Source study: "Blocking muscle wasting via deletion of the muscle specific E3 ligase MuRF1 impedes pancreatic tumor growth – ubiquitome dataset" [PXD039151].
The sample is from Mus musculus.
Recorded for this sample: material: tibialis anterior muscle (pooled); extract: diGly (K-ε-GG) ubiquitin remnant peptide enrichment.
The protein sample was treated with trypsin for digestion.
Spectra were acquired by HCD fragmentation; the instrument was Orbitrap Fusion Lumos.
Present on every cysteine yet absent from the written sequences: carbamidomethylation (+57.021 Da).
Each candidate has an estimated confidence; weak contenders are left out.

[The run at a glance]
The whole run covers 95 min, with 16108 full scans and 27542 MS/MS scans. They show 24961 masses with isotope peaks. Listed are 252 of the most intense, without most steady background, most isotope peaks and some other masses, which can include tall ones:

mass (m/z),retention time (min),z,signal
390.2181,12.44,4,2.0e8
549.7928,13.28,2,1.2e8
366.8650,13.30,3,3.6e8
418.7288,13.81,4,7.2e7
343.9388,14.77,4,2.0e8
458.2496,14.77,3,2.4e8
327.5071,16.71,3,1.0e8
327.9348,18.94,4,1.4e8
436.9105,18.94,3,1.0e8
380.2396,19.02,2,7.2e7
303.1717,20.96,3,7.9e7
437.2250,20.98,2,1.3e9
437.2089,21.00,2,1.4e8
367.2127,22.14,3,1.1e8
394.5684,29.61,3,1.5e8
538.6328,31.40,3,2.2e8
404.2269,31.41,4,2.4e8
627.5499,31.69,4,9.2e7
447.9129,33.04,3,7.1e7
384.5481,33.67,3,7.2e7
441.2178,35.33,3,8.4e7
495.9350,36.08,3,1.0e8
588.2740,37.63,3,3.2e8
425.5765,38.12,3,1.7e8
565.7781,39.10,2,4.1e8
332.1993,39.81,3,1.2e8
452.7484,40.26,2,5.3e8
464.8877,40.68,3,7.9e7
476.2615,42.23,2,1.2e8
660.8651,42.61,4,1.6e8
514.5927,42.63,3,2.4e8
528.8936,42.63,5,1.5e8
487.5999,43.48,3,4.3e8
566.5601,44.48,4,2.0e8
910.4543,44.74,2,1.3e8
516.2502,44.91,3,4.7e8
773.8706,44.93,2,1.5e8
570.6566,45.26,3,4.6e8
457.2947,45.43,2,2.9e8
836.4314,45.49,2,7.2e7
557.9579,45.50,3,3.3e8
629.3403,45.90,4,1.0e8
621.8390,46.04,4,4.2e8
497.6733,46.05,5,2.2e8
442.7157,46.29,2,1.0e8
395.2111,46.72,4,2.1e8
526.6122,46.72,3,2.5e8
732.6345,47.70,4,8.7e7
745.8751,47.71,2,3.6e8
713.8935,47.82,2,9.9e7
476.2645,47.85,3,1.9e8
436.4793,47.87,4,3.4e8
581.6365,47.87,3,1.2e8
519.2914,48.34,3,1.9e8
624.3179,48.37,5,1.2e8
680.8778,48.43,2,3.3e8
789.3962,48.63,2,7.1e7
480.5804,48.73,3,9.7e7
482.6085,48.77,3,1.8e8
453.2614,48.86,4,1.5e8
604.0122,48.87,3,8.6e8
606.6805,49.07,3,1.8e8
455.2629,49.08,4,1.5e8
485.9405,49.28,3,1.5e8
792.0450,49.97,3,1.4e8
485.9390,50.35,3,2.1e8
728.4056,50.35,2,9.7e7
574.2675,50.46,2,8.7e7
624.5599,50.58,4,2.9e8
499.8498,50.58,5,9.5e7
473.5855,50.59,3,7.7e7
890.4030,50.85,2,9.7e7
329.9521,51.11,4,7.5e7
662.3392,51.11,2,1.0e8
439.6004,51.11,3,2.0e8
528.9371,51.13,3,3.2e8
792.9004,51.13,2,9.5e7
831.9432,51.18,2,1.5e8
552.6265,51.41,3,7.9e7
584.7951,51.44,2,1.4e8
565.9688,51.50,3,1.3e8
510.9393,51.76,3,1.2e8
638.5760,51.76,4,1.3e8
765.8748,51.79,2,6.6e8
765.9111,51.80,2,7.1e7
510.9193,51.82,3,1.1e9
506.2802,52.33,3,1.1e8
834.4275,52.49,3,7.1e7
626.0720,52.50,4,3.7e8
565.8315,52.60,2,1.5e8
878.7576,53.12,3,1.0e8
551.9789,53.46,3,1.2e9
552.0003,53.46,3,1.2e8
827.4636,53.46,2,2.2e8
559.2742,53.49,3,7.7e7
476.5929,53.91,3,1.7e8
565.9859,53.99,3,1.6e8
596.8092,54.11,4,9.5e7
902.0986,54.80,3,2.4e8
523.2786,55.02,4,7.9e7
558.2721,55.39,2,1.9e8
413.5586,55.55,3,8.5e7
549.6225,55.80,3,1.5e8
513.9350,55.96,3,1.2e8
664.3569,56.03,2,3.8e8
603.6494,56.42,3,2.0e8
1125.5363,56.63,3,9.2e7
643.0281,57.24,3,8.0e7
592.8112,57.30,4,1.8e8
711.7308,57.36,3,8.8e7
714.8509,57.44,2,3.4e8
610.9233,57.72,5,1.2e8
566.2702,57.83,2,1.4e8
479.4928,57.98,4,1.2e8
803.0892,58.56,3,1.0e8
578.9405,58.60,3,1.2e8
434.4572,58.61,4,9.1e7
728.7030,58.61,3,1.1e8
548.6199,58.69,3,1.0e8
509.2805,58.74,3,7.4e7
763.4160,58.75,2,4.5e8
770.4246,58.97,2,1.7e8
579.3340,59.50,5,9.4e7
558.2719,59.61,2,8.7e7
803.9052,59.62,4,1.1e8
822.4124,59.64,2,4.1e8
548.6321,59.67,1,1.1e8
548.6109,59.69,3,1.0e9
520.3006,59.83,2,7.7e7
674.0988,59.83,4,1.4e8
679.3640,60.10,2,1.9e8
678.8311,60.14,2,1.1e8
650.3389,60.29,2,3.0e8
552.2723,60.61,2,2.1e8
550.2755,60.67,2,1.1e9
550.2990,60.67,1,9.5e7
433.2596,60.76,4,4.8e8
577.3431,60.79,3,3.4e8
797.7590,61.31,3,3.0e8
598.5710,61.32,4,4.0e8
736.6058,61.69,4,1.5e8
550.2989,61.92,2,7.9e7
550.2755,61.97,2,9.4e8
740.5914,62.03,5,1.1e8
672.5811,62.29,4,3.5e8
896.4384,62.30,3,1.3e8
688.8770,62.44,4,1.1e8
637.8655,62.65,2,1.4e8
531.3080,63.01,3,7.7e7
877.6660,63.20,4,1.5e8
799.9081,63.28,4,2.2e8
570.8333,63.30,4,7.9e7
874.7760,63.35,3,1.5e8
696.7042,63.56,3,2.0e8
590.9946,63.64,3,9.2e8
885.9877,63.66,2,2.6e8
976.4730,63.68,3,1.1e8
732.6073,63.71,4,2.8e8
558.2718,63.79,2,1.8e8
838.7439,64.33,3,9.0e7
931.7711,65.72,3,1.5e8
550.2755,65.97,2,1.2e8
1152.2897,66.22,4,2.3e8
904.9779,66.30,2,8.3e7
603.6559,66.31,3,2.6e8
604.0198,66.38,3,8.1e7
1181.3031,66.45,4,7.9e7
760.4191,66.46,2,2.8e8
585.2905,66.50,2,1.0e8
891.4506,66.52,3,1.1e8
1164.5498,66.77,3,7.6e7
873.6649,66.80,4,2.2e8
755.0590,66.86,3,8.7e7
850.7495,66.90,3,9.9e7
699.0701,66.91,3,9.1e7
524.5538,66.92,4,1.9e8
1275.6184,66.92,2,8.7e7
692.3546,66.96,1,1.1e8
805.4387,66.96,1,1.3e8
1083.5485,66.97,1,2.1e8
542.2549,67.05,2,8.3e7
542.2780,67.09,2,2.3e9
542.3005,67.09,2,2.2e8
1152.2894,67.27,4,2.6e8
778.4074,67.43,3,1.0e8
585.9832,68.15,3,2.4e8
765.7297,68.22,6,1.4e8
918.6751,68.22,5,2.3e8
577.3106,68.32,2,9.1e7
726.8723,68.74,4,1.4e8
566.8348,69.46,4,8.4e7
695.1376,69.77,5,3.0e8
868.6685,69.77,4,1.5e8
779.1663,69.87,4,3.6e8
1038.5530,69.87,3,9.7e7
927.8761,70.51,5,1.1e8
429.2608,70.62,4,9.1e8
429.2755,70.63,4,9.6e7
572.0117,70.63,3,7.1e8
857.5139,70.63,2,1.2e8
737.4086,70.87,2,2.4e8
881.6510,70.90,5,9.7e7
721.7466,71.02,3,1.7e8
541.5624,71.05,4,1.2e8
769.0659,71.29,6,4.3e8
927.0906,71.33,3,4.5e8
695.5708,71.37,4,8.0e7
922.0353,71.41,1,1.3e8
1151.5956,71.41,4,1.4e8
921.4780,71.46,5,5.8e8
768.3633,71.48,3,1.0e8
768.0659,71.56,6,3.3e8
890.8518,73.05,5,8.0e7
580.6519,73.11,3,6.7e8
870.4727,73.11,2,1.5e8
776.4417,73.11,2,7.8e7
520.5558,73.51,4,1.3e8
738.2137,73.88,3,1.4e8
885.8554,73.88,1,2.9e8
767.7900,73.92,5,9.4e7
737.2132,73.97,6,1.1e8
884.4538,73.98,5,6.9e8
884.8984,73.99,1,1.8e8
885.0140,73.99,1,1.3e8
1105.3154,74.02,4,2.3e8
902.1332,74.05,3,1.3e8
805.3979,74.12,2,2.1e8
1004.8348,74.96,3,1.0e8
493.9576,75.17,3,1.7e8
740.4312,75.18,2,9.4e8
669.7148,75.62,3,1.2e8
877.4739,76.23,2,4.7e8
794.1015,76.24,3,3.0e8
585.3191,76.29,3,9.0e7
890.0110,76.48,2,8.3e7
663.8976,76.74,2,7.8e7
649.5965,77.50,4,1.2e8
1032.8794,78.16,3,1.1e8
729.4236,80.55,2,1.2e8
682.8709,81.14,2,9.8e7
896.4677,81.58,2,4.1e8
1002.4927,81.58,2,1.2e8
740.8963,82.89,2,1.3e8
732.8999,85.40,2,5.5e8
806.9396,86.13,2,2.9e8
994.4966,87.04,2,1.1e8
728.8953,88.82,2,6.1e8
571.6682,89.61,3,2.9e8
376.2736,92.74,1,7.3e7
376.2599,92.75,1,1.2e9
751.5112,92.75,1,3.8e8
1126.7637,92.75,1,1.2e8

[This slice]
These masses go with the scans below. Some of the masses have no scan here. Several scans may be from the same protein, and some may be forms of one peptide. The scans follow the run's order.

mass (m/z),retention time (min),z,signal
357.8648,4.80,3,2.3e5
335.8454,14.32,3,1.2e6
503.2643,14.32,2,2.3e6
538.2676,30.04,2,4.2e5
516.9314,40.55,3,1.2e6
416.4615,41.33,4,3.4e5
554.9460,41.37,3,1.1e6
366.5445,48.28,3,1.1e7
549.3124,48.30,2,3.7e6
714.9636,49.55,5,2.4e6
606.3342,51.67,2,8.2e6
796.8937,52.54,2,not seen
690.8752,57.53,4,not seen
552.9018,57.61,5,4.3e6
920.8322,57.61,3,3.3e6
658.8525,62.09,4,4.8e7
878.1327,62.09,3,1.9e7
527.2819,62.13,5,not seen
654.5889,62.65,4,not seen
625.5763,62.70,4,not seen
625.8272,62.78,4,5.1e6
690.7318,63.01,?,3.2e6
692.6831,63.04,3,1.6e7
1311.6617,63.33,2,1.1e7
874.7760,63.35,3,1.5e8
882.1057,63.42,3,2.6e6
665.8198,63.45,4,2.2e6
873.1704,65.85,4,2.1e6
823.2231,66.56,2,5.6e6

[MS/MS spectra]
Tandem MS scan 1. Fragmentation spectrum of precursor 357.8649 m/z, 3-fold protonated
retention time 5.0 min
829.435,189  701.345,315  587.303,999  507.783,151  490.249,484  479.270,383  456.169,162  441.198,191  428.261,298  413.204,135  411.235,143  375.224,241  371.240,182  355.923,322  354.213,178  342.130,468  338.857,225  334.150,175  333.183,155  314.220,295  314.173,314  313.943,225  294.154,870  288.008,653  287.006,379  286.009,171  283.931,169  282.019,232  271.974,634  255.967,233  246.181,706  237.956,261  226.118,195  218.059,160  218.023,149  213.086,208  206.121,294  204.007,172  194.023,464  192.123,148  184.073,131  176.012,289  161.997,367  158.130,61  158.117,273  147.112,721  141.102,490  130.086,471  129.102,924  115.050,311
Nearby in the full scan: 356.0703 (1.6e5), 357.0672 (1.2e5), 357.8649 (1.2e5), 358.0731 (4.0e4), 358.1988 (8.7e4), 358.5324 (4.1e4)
Ions assigned: y1 = 147.11, y2 = 246.18, y3 = 375.22, y4 = 490.25, y5 = 587.30, y5(2+) = 294.15, y6 = 701.35, y7 = 829.44, b2 = 371.24, y1-H2O = 129.10, y1-NH3 = 130.09, b2-NH3 = 354.21, internal-PDE = 342.13, internal-PDEV = 441.20, internal-NPDE = 456.17
Hits: {"K(+114.04)KNPDEVK": "70%", "KK(+114.04)NPDEVK": "25%"}

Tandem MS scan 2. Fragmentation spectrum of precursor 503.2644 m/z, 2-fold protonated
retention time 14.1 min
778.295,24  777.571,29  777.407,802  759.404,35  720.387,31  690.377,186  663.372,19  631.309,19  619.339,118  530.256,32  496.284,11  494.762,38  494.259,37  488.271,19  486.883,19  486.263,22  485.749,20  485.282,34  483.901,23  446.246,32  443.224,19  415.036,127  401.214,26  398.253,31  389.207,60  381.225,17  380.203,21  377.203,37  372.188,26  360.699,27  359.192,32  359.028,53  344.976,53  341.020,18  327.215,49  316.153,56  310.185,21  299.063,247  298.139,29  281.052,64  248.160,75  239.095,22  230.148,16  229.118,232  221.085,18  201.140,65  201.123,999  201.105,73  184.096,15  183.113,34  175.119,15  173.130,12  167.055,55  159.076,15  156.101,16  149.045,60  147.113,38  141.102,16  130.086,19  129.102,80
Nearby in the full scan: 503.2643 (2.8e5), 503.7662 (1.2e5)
Ions assigned: y1 = 147.11, y2 = 248.16, y3 = 377.20, y4 = 619.34, y5 = 690.38, y6 = 777.41, y6(2+) = 389.21, b2 = 229.12, b3 = 316.15, y1-H2O = 129.10, y1-NH3 = 130.09, y2-H2O = 230.15, y3-H2O = 359.19, y6-H2O = 759.40, y6-H2O(2+) = 380.20, b3-H2O = 298.14, a2 = 201.12, precursor-H2O(2+) = 494.26, internal-SA = 159.08, internal-K(+114.04)E = 372.19, internal-SAK(+114.04) = 401.21, internal-AK(+114.04)E = 443.22, internal-SAK(+114.04)E = 530.26, precursor-H2O(2+) iso1 = 494.76
Hits: {"DLSAK(+114.04)ETK": "99%"}

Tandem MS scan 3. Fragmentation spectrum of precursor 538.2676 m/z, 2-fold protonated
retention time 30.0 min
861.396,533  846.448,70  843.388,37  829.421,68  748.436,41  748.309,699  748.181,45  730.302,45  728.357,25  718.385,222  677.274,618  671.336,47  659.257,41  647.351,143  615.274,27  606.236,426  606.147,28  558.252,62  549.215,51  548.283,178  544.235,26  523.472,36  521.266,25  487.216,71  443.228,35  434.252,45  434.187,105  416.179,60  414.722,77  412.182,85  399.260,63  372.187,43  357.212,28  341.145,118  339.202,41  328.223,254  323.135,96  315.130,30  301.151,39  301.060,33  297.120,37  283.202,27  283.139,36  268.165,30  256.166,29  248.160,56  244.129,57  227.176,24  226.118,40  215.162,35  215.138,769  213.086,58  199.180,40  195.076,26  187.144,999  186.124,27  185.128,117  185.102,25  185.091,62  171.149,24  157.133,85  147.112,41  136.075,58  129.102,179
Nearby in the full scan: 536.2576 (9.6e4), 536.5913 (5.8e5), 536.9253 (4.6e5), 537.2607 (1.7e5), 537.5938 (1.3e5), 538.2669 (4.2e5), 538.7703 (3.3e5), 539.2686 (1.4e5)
Ions assigned: y4 = 434.19, y5 = 549.22, y6 = 606.24, y7 = 677.27, y8 = 748.31, y9 = 861.40, b2 = 215.14, b3 = 328.22, b4 = 399.26, y4-H2O = 416.18, y7-H2O = 659.26, y8-H2O = 730.30, y9-H2O = 843.39, a2 = 187.14, internal-LA-CO = 157.13, internal-LA = 185.13, internal-LL-CO = 199.18, internal-LL = 227.18, internal-DK = 244.13, internal-LAA = 256.17, internal-GDK = 301.15, internal-AAGD = 315.13, internal-AGDK = 372.19
Hits: {"TLLAAGDKDGD": "99%"}

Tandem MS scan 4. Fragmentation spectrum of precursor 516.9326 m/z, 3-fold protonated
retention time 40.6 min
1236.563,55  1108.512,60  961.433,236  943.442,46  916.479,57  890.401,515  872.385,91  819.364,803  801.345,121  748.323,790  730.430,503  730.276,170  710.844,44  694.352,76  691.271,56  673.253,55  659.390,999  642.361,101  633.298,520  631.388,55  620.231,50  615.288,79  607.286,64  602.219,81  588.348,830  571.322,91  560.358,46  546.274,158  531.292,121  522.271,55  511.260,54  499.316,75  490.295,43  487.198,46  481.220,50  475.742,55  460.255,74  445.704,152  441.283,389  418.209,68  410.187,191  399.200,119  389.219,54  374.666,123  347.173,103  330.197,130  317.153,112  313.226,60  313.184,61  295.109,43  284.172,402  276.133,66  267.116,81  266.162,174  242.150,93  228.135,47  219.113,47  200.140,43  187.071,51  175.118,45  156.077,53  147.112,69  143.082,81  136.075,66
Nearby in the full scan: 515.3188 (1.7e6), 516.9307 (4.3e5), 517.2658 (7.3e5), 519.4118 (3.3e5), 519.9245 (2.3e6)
Ions assigned: y1 = 147.11, y2 = 284.17, y3 = 399.20, y4 = 546.27, y5 = 633.30, y5(2+) = 317.15, y6 = 748.32, y6(2+) = 374.67, y7 = 819.36, y7(2+) = 410.19, y8 = 890.40, y8(2+) = 445.70, y9 = 961.43, y9(2+) = 481.22, y10 = 1108.51, y12 = 1236.56, y14(2+) = 710.84, b2 = 200.14, b3 = 313.23, b5 = 441.28, b6 = 588.35, b7 = 659.39, b7(2+) = 330.20, b8 = 730.43, b10 = 916.48, y2-H2O = 266.16, y5-H2O = 615.29, y7-H2O = 801.35, y8-H2O = 872.39, y9-H2O = 943.44, b6-NH3 = 571.32, b7-NH3 = 642.36, a6 = 560.36, a7 = 631.39, precursor-NH3(3+) = 511.26, internal-AA = 143.08, internal-AD = 187.07, internal-AF = 219.11, internal-AIG = 242.15, internal-GAF = 276.13, internal-GAFA = 347.17, internal-IGAF = 389.22
Hits: {"KAIGAFAAADSFDHK": "99%"}

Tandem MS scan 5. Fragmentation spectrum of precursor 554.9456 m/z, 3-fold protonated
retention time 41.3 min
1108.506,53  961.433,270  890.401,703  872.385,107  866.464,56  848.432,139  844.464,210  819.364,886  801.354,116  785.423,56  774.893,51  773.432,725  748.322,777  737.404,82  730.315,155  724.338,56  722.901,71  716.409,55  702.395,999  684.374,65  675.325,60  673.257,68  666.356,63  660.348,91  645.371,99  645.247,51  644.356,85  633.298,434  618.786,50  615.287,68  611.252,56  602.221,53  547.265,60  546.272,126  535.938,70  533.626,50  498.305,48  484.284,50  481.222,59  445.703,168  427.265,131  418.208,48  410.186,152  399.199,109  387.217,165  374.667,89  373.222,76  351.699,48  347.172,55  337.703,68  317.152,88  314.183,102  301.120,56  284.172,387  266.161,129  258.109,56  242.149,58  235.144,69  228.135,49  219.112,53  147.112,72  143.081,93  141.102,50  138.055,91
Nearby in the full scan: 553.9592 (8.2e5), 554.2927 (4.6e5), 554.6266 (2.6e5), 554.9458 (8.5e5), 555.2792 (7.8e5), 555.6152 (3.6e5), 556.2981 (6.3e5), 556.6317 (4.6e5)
Compared with scan 4, the neutral mass is about 114.04 Da heavier. Recurring here: that scan's y6(2+), y7, y7(2+), y8, y8(2+), y9, y9(2+) and y10. Moved by the same mass, divided by the ion's charge: that scan's b2 to 314.18, b3 to 427.27, b6 to 702.40, b7 to 773.43, b7(2+) to 387.22.
Ions assigned: y1 = 147.11, y2 = 284.17, y3 = 399.20, y4 = 546.27, y5 = 633.30, y5(2+) = 317.15, y6 = 748.32, y6(2+) = 374.67, y7 = 819.36, y7(2+) = 410.19, y8 = 890.40, y8(2+) = 445.70, y9 = 961.43, y9(2+) = 481.22, y10 = 1108.51, y12(2+) = 618.79, y13(2+) = 675.33, b2 = 314.18, b3 = 427.27, b4 = 484.28, b6 = 702.40, b6(2+) = 351.70, b7 = 773.43, b7(2+) = 387.22, b8 = 844.46, y2-H2O = 266.16, y5-H2O = 615.29, y6-H2O = 730.32, y7-H2O = 801.35, y8-H2O = 872.39, b6-H2O = 684.37, internal-AA = 143.08, internal-AF = 219.11, internal-AIG = 242.15, internal-AAD = 258.11, internal-GAFA = 347.17
Hits: {"K(+114.04)AIGAFAAADSFDHK": "99%"}

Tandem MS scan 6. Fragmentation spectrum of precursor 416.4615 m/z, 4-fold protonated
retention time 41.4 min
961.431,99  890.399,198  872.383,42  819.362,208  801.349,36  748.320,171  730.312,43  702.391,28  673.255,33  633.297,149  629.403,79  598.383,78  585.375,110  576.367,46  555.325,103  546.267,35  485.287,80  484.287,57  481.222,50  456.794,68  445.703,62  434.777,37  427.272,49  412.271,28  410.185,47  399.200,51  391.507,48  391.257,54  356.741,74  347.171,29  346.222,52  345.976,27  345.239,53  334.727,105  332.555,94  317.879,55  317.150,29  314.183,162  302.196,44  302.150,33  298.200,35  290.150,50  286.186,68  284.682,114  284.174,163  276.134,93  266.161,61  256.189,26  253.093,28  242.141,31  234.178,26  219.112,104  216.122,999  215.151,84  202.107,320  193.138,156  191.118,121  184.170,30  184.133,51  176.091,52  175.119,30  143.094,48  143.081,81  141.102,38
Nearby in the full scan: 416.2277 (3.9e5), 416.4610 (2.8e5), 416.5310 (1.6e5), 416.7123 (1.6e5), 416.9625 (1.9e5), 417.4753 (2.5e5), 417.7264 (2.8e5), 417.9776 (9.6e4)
The same neutral mass as scan 5, at another charge and at about the same time. Recurring here: scan 5's y5(2+), y6, y7, y7(2+), y8, y8(2+), y9 and y9(2+).
Ions assigned: y2 = 284.17, y3 = 399.20, y4 = 546.27, y5 = 633.30, y5(2+) = 317.15, y6 = 748.32, y7 = 819.36, y7(2+) = 410.19, y8 = 890.40, y8(2+) = 445.70, y9 = 961.43, y9(2+) = 481.22, b2 = 314.18, b4 = 484.29, b5 = 555.33, b6 = 702.39, y2-H2O = 266.16, y6-H2O = 730.31, y7-H2O = 801.35, y8-H2O = 872.38, a1 = 215.15, a2 = 286.19, internal-GAF = 276.13, internal-AFA = 290.15, internal-GAFA = 347.17
Hits: {"K(+114.04)AIGAFAAADSFDHK": "99%"}

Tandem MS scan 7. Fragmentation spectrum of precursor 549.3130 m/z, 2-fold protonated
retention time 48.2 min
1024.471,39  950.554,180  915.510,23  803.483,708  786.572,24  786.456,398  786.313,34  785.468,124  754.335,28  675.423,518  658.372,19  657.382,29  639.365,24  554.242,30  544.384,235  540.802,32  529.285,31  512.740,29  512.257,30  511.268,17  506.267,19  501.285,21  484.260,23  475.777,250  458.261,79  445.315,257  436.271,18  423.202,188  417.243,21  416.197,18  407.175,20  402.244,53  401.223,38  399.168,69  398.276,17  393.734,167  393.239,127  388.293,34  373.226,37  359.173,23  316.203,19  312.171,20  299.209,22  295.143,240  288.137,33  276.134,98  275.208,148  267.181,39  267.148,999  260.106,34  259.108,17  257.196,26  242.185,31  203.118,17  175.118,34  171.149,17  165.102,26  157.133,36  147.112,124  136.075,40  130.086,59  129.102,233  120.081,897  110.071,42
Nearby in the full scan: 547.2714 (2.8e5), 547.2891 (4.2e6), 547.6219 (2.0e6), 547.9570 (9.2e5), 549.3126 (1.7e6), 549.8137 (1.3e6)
Ions assigned: y1 = 147.11, y2 = 275.21, y3 = 388.29, y4 = 445.32, y5 = 544.38, y6 = 675.42, y7 = 803.48, y7(2+) = 402.24, y8 = 950.55, y8(2+) = 475.78, b2 = 295.14, b3 = 423.20, b4 = 554.24, y1-H2O = 129.10, y1-NH3 = 130.09, y2-H2O = 257.20, y7-NH3 = 786.46, y7-NH3(2+) = 393.73, a2 = 267.15, precursor-NH3(2+) = 540.80, internal-LK = 242.19, internal-QM = 260.11, internal-FQ = 276.13, internal-MVG = 288.14, internal-GLK = 299.21, internal-QMV = 359.17, internal-VGLK = 398.28, internal-MVGL = 401.22, internal-FQM = 407.18, internal-QMVG = 416.20, imm. F = 120.08
Hits: {"FFQMVGLKK": "99%"}

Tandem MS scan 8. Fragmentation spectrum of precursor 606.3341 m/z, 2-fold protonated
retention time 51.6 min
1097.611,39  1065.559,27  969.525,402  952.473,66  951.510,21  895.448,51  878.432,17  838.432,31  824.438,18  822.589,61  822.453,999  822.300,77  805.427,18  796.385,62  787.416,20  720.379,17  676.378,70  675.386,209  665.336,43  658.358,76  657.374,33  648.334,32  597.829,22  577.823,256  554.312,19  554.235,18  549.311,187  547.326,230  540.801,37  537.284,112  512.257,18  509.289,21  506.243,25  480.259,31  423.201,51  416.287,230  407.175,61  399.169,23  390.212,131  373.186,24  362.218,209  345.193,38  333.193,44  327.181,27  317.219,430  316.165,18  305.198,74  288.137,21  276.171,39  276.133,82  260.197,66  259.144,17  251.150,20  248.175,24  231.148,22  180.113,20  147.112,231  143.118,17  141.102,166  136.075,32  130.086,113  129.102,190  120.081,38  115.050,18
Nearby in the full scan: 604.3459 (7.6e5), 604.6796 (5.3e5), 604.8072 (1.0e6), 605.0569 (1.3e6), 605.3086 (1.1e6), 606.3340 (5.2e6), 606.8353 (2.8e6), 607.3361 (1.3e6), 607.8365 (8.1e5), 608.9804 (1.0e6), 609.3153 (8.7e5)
Ions assigned: y1 = 147.11, y2 = 260.20, y3 = 317.22, y4 = 416.29, y5 = 547.33, y6 = 675.39, y7 = 822.45, y8 = 969.53, b2 = 390.21, b3 = 537.28, b4 = 665.34, b5 = 796.39, b6 = 895.45, b7 = 952.47, b8 = 1065.56, y1-H2O = 129.10, y1-NH3 = 130.09, y6-NH3 = 658.36, y7-NH3 = 805.43, b2-NH3 = 373.19, b6-NH3 = 878.43, a2 = 362.22, a3 = 509.29, precursor-NH3(2+) = 597.83, internal-FQ = 276.13, internal-MVG = 288.14, internal-FQM = 407.18, internal-FFQ = 423.20, internal-FQMV = 506.24, imm. F = 120.08
Hits: {"K(+114.04)FFQMVGLK": "99%"}

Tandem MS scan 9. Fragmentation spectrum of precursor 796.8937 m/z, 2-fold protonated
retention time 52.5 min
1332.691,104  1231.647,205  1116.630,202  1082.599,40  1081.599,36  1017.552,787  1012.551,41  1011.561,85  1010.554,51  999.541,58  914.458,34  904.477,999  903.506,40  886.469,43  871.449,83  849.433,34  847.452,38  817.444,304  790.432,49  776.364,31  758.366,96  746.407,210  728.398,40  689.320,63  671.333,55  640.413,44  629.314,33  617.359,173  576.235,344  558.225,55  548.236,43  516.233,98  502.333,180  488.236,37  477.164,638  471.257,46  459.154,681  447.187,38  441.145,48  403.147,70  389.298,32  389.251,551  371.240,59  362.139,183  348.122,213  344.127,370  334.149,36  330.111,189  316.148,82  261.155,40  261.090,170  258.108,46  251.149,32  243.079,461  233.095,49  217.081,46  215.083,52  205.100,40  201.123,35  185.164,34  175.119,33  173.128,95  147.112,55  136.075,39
Ions assigned: y1 = 147.11, y2 = 389.25, y3 = 502.33, y4 = 617.36, y5 = 746.41, y6 = 817.44, y7 = 904.48, y8 = 1017.55, y9 = 1116.63, y10 = 1231.65, y11 = 1332.69, b2 = 261.09, b3 = 362.14, b4 = 477.16, b5 = 576.24, b6 = 689.32, b7 = 776.36, y2-H2O = 371.24, y5-H2O = 728.40, y7-H2O = 886.47, y8-H2O = 999.54, b2-H2O = 243.08, b3-H2O = 344.13, b4-H2O = 459.15, b5-H2O = 558.23, a2 = 233.10, a3 = 334.15, a5 = 548.24, internal-LS-CO = 173.13, internal-LS = 201.12, internal-TD = 217.08, internal-TDV = 316.15, internal-MTD-H2O = 330.11, internal-MTD = 348.12, internal-SAED = 403.15, internal-MTDV = 447.19, internal-DIK(+114.04) = 471.26
Hits: {"(+42.01)-SMTDVLSAEDIK(+114.04)K": "95%", "(+42.01)-SMTDVLSAEDIKK(+114.04)": "5%"}

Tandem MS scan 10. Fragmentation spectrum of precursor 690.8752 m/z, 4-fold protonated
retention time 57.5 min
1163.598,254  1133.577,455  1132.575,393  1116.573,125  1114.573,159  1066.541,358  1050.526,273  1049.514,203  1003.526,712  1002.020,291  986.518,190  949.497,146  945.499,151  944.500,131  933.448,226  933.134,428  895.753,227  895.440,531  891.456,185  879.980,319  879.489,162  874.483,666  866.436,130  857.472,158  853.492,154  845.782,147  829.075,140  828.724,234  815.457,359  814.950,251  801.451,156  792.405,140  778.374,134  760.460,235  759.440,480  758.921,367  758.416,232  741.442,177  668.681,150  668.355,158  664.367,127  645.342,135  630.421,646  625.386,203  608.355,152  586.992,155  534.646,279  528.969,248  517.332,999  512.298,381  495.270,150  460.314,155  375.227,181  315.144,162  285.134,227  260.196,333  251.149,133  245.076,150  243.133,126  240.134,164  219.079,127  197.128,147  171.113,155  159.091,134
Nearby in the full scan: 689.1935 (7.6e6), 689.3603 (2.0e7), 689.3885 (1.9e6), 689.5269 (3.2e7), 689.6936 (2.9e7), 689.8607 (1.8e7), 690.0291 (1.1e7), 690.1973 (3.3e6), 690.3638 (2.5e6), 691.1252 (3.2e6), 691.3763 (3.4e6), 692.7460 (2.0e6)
Ions assigned: y2 = 260.20, y4 = 460.31, y5 = 517.33, y6 = 630.42, y8 = 874.48, y9 = 1003.53, y10 = 1132.58, b4 = 512.30, b5 = 625.39, b7 = 853.49, b13(2+) = 758.42, b14(2+) = 814.95, b15(2+) = 879.49, y7-H2O = 741.44, y8-NH3 = 857.47, y9-NH3 = 986.52, y10-H2O = 1114.57, y17-H2O(2+) = 945.50, y20-NH3(2+) = 1116.57, b4-NH3 = 495.27, b5-NH3 = 608.36, internal-LG = 171.11, internal-IE = 243.13, internal-ED = 245.08, internal-HI = 251.15, internal-FH = 285.13, b13(2+) iso1 = 758.92, b14(2+) iso1 = 815.46, y10 iso1 = 1133.58
Hits: {"KVFHILDKDKSGFIEEDELGSILK": "90%"}

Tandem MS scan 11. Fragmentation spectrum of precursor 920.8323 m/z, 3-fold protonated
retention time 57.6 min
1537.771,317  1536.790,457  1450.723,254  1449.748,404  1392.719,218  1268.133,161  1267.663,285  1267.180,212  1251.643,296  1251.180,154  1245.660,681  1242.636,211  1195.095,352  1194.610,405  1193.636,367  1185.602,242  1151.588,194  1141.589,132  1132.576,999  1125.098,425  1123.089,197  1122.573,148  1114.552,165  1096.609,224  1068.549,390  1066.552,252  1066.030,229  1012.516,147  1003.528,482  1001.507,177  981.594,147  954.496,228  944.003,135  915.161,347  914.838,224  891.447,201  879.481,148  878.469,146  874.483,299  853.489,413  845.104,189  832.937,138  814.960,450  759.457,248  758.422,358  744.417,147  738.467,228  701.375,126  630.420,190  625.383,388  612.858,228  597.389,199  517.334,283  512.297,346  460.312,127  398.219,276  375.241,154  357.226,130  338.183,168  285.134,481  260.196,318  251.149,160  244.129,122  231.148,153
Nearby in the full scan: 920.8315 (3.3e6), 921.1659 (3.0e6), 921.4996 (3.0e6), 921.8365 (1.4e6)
The same neutral mass as scan 10, in a different charge state and at about the same time. Shared peaks include that scan's b15(2+), y2, y4, y5, y6, y8, y9 and y10.
Ions assigned: y2 = 260.20, y4 = 460.31, y5 = 517.33, y6 = 630.42, y7 = 759.46, y8 = 874.48, y9 = 1003.53, y10 = 1132.58, y11 = 1245.66, y12 = 1392.72, y13 = 1449.75, y14 = 1536.79, y15(2+) = 832.94, y17(2+) = 954.50, y19(2+) = 1068.55, y20(2+) = 1125.10, y21(2+) = 1193.64, y22(2+) = 1267.18, y22(3+) = 845.10, b3 = 375.24, b4 = 512.30, b5 = 625.38, b6 = 738.47, b7 = 853.49, b8 = 981.59, b9 = 1096.61, b10(2+) = 612.86, b13(2+) = 758.42, b14(2+) = 814.96, b15(2+) = 879.48, b16(2+) = 944.00, b17(2+) = 1001.51, b18(2+) = 1066.03, b19(2+) = 1122.57, b21(2+) = 1194.61, y10-H2O = 1114.55, b3-H2O = 357.23, b21-H2O(2+) = 1185.60, b22-NH3(2+) = 1242.64, a5 = 597.39, precursor-H2O(3+) = 914.84, precursor-NH3(3+) = 915.16, internal-DK = 244.13, internal-HI = 251.15, internal-FH = 285.13, internal-FHI = 398.22
Hits: {"KVFHILDKDKSGFIEEDELGSILK": "99%"}

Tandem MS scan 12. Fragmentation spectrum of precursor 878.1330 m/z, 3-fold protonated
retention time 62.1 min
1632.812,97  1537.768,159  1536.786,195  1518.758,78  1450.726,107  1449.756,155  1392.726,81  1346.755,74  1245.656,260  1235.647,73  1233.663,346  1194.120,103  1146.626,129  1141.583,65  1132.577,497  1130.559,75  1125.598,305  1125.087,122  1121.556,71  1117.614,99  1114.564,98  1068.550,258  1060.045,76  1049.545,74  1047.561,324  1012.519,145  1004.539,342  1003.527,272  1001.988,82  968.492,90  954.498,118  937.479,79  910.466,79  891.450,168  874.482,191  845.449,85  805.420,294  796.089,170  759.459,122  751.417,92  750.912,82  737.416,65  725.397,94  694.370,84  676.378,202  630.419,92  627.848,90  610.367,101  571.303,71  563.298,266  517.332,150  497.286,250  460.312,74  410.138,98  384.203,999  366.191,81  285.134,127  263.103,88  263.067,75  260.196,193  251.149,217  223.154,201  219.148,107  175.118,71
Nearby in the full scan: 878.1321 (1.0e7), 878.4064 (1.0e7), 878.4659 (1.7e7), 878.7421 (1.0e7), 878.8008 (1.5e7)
Relative to scan 10, the neutral mass is about 128.09 Da lighter. Shared peaks include scan 10's y2, y4, y5, y6, y8, y9 and y10. Moved by the same mass, divided by the ion's charge: that scan's b4 to 384.20 (b3 here), b5 to 497.29 (b4 here), b7 to 725.40 (b6 here), b13(2+) to 694.37 (b12(2+) here), b14(2+) to 750.91 (b13(2+) here).
Ions assigned: y2 = 260.20, y4 = 460.31, y5 = 517.33, y6 = 630.42, y7 = 759.46, y8 = 874.48, y9 = 1003.53, y10 = 1132.58, y11 = 1245.66, y12 = 1392.73, y13 = 1449.76, y14 = 1536.79, y17(2+) = 954.50, y19(2+) = 1068.55, y20(2+) = 1125.09, y21(3+) = 796.09, b3 = 384.20, b4 = 497.29, b5 = 610.37, b6 = 725.40, b12(2+) = 694.37, b13(2+) = 750.91, b16(2+) = 937.48, b17(2+) = 1001.99, b20(2+) = 1130.56, y10-H2O = 1114.56, y14-H2O = 1518.76, y19-NH3(2+) = 1060.05, b3-H2O = 366.19, b20-H2O(2+) = 1121.56, a2 = 219.15, internal-HI-CO = 223.15, internal-HI = 251.15, internal-FH = 285.13, b13(2+) iso1 = 751.42, y9 iso1 = 1004.54, y20(2+) iso1 = 1125.60
Hits: {"VFHILDKDKSGFIEEDELGSILK": "99%"}

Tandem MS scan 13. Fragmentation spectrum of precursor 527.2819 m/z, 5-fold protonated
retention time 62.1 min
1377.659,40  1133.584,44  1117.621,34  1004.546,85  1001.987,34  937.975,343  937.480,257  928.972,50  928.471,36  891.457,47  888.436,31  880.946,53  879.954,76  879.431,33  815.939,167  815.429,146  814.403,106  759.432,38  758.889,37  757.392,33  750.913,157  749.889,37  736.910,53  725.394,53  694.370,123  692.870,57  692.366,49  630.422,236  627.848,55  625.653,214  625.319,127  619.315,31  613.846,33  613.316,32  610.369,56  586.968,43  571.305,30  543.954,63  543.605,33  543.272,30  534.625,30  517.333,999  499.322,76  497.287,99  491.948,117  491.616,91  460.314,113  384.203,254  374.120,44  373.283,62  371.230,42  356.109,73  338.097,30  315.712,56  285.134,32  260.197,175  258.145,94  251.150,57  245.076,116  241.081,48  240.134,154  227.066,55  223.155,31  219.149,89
Same neutral mass as scan 12, in a different charge state and at about the same time. Recurring here: that scan's b12(2+), b13(2+), b16(2+), b17(2+), y2, y4, y5 and y6.
Ions assigned: y2 = 260.20, y3 = 373.28, y4 = 460.31, y5 = 517.33, y6 = 630.42, y6(2+) = 315.71, b3 = 384.20, b4 = 497.29, b5 = 610.37, b6 = 725.39, b12(2+) = 694.37, b13(2+) = 750.91, b14(2+) = 815.43, b14(3+) = 543.95, b15(2+) = 879.95, b15(3+) = 586.97, b16(2+) = 937.48, b16(3+) = 625.32, b17(2+) = 1001.99, y5-H2O = 499.32, y7-H2O(2+) = 371.23, b16-H2O(2+) = 928.47, b16-NH3(2+) = 928.97, a2 = 219.15, internal-HI-CO = 223.16, internal-ED-H2O = 227.07, internal-LGS-H2O = 240.13, internal-ED = 245.08, internal-HI = 251.15, internal-LGS = 258.15, internal-FH = 285.13, internal-EED-H2O = 356.11, internal-EED = 374.12, b16(3+) iso1 = 625.65, b16(2+) iso1 = 937.98
Hits: {"VFHILDKDKSGFIEEDELGSILK": "99%"}

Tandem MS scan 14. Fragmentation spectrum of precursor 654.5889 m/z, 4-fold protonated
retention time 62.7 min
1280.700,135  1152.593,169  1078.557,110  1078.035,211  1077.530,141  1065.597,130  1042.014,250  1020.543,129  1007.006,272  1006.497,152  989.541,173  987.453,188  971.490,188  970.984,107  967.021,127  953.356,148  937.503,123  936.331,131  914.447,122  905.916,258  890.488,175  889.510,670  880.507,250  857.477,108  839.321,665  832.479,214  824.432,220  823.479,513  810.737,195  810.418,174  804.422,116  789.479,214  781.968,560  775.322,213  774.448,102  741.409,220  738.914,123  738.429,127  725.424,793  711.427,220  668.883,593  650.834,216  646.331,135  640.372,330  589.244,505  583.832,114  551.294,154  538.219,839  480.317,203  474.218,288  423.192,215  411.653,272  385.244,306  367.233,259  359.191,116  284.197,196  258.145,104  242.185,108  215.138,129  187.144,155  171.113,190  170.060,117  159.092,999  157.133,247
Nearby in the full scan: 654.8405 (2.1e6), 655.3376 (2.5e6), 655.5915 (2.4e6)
Ions assigned: y11(2+) = 738.91, y15(2+) = 970.98, y16(2+) = 1006.50, y17(2+) = 1042.01, y18(2+) = 1077.53, y21(3+) = 810.42, a2 = 157.13, y15(2+) iso1 = 971.49, y16(2+) iso1 = 1007.01, y18(2+) iso1 = 1078.04
Hits: {"AIGAFAAADSFDHKKFFQMVGLK(+114.04) with an M+2 precursor": "45%"}

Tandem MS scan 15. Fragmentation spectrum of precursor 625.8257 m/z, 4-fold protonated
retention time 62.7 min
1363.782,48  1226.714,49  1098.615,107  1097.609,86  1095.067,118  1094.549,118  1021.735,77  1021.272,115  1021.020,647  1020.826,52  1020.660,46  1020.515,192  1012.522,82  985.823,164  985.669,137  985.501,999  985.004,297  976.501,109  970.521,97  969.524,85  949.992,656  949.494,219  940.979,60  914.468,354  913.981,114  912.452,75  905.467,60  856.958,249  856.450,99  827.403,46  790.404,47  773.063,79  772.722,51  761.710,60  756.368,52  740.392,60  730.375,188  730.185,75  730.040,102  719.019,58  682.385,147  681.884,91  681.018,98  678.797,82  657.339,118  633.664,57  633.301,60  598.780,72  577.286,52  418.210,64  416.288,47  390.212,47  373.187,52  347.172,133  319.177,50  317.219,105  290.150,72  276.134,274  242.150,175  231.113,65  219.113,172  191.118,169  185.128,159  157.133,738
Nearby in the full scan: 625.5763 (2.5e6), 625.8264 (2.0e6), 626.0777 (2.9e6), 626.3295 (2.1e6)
Ions assigned: y3 = 317.22, y4 = 416.29, y8 = 970.52, y9 = 1098.62, y10 = 1226.71, y11 = 1363.78, y11(2+) = 682.39, y14(2+) = 856.96, y15(2+) = 914.47, y16(2+) = 949.99, y16(3+) = 633.66, y17(2+) = 985.50, y17(3+) = 657.34, y18(2+) = 1021.02, y18(3+) = 681.02, y19(2+) = 1094.55, y19(3+) = 730.04, y21(3+) = 772.72, b2 = 185.13, b3 = 242.15, y15-H2O(2+) = 905.47, y16-H2O(2+) = 940.98, y17-H2O(2+) = 976.50, y18-NH3(2+) = 1012.52, a2 = 157.13, internal-AF-CO = 191.12, internal-AF = 219.11, internal-AFA = 290.15, internal-GAFA = 347.17, y19(3+) iso1 = 730.38, y21(3+) iso1 = 773.06
Hits: {"AIGAFAAADSFDHKKFFQ(+0.98)MVGLK": "90%"}

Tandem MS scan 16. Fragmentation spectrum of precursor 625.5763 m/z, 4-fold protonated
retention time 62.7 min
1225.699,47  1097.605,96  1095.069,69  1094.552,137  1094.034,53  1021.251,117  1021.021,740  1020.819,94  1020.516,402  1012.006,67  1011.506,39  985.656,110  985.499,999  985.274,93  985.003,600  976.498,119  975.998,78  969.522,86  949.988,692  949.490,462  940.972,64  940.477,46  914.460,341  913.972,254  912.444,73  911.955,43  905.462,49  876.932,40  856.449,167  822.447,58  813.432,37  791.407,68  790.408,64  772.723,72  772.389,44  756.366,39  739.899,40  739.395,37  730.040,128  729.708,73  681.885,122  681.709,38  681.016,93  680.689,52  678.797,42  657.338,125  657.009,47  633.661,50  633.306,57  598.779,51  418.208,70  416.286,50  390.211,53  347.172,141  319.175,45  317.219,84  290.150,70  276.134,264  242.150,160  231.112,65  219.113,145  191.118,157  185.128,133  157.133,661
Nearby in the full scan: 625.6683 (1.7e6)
Relative to scan 15, this peptide measures about 1.00 Da lighter. Recurring here: scan 15's b2, b3, y3 and y4. Moved by the same mass, divided by the ion's charge: that scan's y8 to 969.52, y9 to 1097.61, y10 to 1225.70, y11(2+) to 681.89, y14(2+) to 856.45.
Ions assigned: y3 = 317.22, y4 = 416.29, y7 = 822.45, y8 = 969.52, y9 = 1097.61, y10 = 1225.70, y11(2+) = 681.89, y12(2+) = 739.40, y14(2+) = 856.45, y15(2+) = 913.97, y16(2+) = 949.49, y17(2+) = 985.00, y17(3+) = 657.01, y18(2+) = 1020.52, y18(3+) = 680.69, y19(3+) = 729.71, y21(3+) = 772.39, b2 = 185.13, b3 = 242.15, y15-NH3(2+) = 905.46, y16-H2O(2+) = 940.48, y16-NH3(2+) = 940.97, y17-H2O(2+) = 976.00, y17-NH3(2+) = 976.50, y18-H2O(2+) = 1011.51, y18-NH3(2+) = 1012.01, a2 = 157.13, internal-AF-CO = 191.12, internal-AF = 219.11, internal-FQ = 276.13, internal-AFA = 290.15, internal-GAFA = 347.17, y19(3+) iso1 = 730.04, y12(2+) iso1 = 739.90, y21(3+) iso1 = 772.72, y16(2+) iso1 = 949.99, y17(2+) iso1 = 985.50, y18(2+) iso1 = 1021.02
Hits: {"AIGAFAAADSFDHKKFFQMVGLK": "99%"}

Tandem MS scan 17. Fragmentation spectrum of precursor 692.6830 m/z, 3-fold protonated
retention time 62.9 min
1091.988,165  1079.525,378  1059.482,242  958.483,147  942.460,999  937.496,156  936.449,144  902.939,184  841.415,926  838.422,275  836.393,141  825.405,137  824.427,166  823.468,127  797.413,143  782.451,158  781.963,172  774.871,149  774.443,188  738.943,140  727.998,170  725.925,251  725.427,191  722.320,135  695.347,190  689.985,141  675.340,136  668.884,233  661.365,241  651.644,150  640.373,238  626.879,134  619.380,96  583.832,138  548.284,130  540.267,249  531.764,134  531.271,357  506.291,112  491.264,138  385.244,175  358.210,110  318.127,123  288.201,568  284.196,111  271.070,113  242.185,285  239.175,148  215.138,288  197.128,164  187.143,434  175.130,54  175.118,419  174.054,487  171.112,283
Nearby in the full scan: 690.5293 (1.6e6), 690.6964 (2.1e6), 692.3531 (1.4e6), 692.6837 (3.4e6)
Ions assigned: no ion series assigned
Hits: not identified

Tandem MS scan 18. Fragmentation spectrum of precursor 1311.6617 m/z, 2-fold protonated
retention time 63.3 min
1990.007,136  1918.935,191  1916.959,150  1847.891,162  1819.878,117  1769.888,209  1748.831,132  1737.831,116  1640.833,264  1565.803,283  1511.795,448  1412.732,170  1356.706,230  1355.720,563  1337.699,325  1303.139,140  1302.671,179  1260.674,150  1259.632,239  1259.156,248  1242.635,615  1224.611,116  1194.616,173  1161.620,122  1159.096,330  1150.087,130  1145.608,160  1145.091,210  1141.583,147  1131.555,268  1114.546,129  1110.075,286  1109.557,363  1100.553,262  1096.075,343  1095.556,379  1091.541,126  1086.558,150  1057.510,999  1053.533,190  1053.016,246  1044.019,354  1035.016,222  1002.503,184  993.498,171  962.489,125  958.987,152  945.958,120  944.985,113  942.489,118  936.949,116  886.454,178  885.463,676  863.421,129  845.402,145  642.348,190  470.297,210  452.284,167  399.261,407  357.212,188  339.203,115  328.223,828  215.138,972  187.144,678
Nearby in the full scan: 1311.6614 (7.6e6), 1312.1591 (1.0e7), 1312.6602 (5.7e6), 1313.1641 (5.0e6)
Against scan 3, this peptide measures about 1546.79 Da heavier. Shared peaks include scan 3's b2, b3 and b4.
Ions assigned: y15 = 1565.80, y17 = 1737.83, b2 = 215.14, b3 = 328.22, b4 = 399.26, b5 = 470.30, b7 = 642.35, b9 = 885.46, b10 = 942.49, b11 = 1057.51, b12 = 1114.55, b13 = 1242.64, b14 = 1355.72, b15 = 1412.73, b16 = 1511.80, b17 = 1640.83, b18 = 1769.89, b19 = 1916.96, b19(2+) = 958.99, b20(2+) = 1002.50, b21(2+) = 1053.02, b22(2+) = 1109.56, b23(2+) = 1159.10, b24(2+) = 1194.62, b25(2+) = 1259.16, b5-H2O = 452.28, b13-H2O = 1224.61, b14-H2O = 1337.70, b20-H2O(2+) = 993.50, b21-H2O(2+) = 1044.02, b22-H2O(2+) = 1100.55, b23-H2O(2+) = 1150.09, a2 = 187.14, precursor-H2O(2+) = 1302.67, precursor-NH3(2+) = 1303.14
Hits: {"TLLAAGDKDGDGKIGVEEFSTLVAES": "99%"}

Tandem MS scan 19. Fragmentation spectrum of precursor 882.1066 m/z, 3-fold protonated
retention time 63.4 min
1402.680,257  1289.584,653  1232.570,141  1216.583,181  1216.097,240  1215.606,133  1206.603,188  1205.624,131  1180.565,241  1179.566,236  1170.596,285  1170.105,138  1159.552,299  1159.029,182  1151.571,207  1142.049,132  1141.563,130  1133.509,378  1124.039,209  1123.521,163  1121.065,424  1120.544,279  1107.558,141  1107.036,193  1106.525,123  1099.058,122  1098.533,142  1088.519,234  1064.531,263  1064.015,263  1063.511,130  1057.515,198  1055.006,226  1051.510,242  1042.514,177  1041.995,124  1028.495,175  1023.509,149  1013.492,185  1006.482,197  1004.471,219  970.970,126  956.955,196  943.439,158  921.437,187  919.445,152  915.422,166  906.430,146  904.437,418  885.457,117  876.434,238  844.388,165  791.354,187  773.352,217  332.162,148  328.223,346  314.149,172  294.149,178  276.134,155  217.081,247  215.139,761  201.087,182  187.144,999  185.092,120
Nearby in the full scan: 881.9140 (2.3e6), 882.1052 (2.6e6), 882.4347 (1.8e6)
Against scan 18, the neutral mass is about 21.99 Da heavier. The peaks in common include that scan's b2, b3, b9 and b11. Shifted by that mass, divided by the ion's charge: scan 18's b20(2+) to 1013.49, b21(2+) to 1064.02, b22(2+) to 1120.54, b23(2+) to 1170.11, b24(2+) to 1205.62.
Ions assigned: y9 = 1004.47, y10 = 1133.51, y11 = 1232.57, y12 = 1289.58, y13 = 1402.68, y22(2+) = 1123.52, y23(2+) = 1159.03, y24(2+) = 1215.61, b2 = 215.14, b3 = 328.22, b9 = 885.46, b11 = 1057.52, b20(2+) = 1013.49, b21(2+) = 1064.02, b22(2+) = 1120.54, b23(2+) = 1170.11, b24(2+) = 1205.62, y2-H2O = 217.08, y24-H2O(2+) = 1206.60, b21-H2O(2+) = 1055.01, a2 = 187.14, precursor-NH3(3+) = 876.43, internal-AE = 201.09, y24(2+) iso1 = 1216.10
Hits: {"TLLAAGDKDGDGKIGVEEFSTLVAES with a sodium ion in place of a proton (+21.982 Da); the site is not settled": "90%"}

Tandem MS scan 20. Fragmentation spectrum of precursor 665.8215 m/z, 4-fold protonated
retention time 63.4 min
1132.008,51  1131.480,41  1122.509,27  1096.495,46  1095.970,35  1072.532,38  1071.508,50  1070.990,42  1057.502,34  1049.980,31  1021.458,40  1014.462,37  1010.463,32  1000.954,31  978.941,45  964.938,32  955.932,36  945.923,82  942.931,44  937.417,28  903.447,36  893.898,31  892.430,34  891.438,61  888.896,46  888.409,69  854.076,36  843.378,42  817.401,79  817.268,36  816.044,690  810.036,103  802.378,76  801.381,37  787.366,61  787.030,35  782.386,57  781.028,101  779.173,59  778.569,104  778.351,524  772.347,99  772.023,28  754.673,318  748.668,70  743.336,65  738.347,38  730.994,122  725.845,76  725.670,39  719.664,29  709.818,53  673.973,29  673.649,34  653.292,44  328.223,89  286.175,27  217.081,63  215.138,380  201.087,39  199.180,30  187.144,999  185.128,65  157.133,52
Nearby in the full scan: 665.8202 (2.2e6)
Ions assigned: no ion series assigned
Hits: unassigned

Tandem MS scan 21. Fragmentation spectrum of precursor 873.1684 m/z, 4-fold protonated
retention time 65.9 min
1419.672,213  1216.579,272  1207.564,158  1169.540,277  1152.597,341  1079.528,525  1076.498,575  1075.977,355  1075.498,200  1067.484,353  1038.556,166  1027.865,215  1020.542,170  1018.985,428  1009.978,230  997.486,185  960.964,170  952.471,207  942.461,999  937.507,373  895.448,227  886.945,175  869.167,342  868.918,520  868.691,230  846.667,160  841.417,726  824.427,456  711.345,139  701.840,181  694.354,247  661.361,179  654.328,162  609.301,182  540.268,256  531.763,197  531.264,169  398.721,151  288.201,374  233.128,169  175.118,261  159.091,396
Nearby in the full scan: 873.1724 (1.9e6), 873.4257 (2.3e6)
Ions assigned: no ion series assigned
Hits: unknown

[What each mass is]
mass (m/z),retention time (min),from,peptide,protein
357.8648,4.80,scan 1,K(+114.04)KNPDEVK (site uncertain),Pvalb
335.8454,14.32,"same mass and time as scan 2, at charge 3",DLSAK(+114.04)ETK,Pvalb
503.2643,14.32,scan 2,DLSAK(+114.04)ETK,Pvalb
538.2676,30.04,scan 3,TLLAAGDKDGD,Pvalb
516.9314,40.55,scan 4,KAIGAFAAADSFDHK,Pvalb
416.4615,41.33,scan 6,K(+114.04)AIGAFAAADSFDHK,Pvalb
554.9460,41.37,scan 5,K(+114.04)AIGAFAAADSFDHK,Pvalb
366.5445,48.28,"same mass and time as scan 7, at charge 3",FFQMVGLKK,Pvalb
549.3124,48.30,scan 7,FFQMVGLKK,Pvalb
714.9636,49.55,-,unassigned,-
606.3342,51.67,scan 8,K(+114.04)FFQMVGLK,Pvalb
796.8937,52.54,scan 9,(+42.01)-SMTDVLSAEDIK(+114.04)K (site uncertain),Pvalb
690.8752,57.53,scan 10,KVFHILDKDKSGFIEEDELGSILK,Pvalb
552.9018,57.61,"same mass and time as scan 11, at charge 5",KVFHILDKDKSGFIEEDELGSILK,Pvalb
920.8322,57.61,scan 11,KVFHILDKDKSGFIEEDELGSILK,Pvalb
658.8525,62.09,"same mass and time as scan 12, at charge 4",VFHILDKDKSGFIEEDELGSILK,Pvalb
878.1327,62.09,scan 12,VFHILDKDKSGFIEEDELGSILK,Pvalb
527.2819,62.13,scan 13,VFHILDKDKSGFIEEDELGSILK,Pvalb
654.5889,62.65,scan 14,AIGAFAAADSFDHKKFFQMVGLK(+114.04) with an M+2 precursor (only a guess),"Pvalb, if the peptide is right"
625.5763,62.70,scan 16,AIGAFAAADSFDHKKFFQMVGLK,Pvalb
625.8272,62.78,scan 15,AIGAFAAADSFDHKKFFQ(+0.98)MVGLK,Pvalb
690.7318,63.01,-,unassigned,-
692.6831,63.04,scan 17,unassigned,-
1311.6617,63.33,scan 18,TLLAAGDKDGDGKIGVEEFSTLVAES,Pvalb
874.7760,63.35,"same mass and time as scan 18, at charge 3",TLLAAGDKDGDGKIGVEEFSTLVAES,Pvalb
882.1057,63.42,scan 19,"TLLAAGDKDGDGKIGVEEFSTLVAES plus a sodium ion in place of a proton (+21.982 Da), site not determined",Pvalb
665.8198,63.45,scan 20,unassigned,-
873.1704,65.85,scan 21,unassigned,-
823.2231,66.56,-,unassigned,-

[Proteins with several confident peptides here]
- Scans 1, 2, 3, 4, 5, 6, 7, 8, 9, 10, 11, 12, 13, 15, 16, 18 and 19: 11 peptides of Parvalbumin alpha (Pvalb, P32848). These scans cover residues 2-69 and 77-110 of its 110 residues. Scan 14 may belong here too.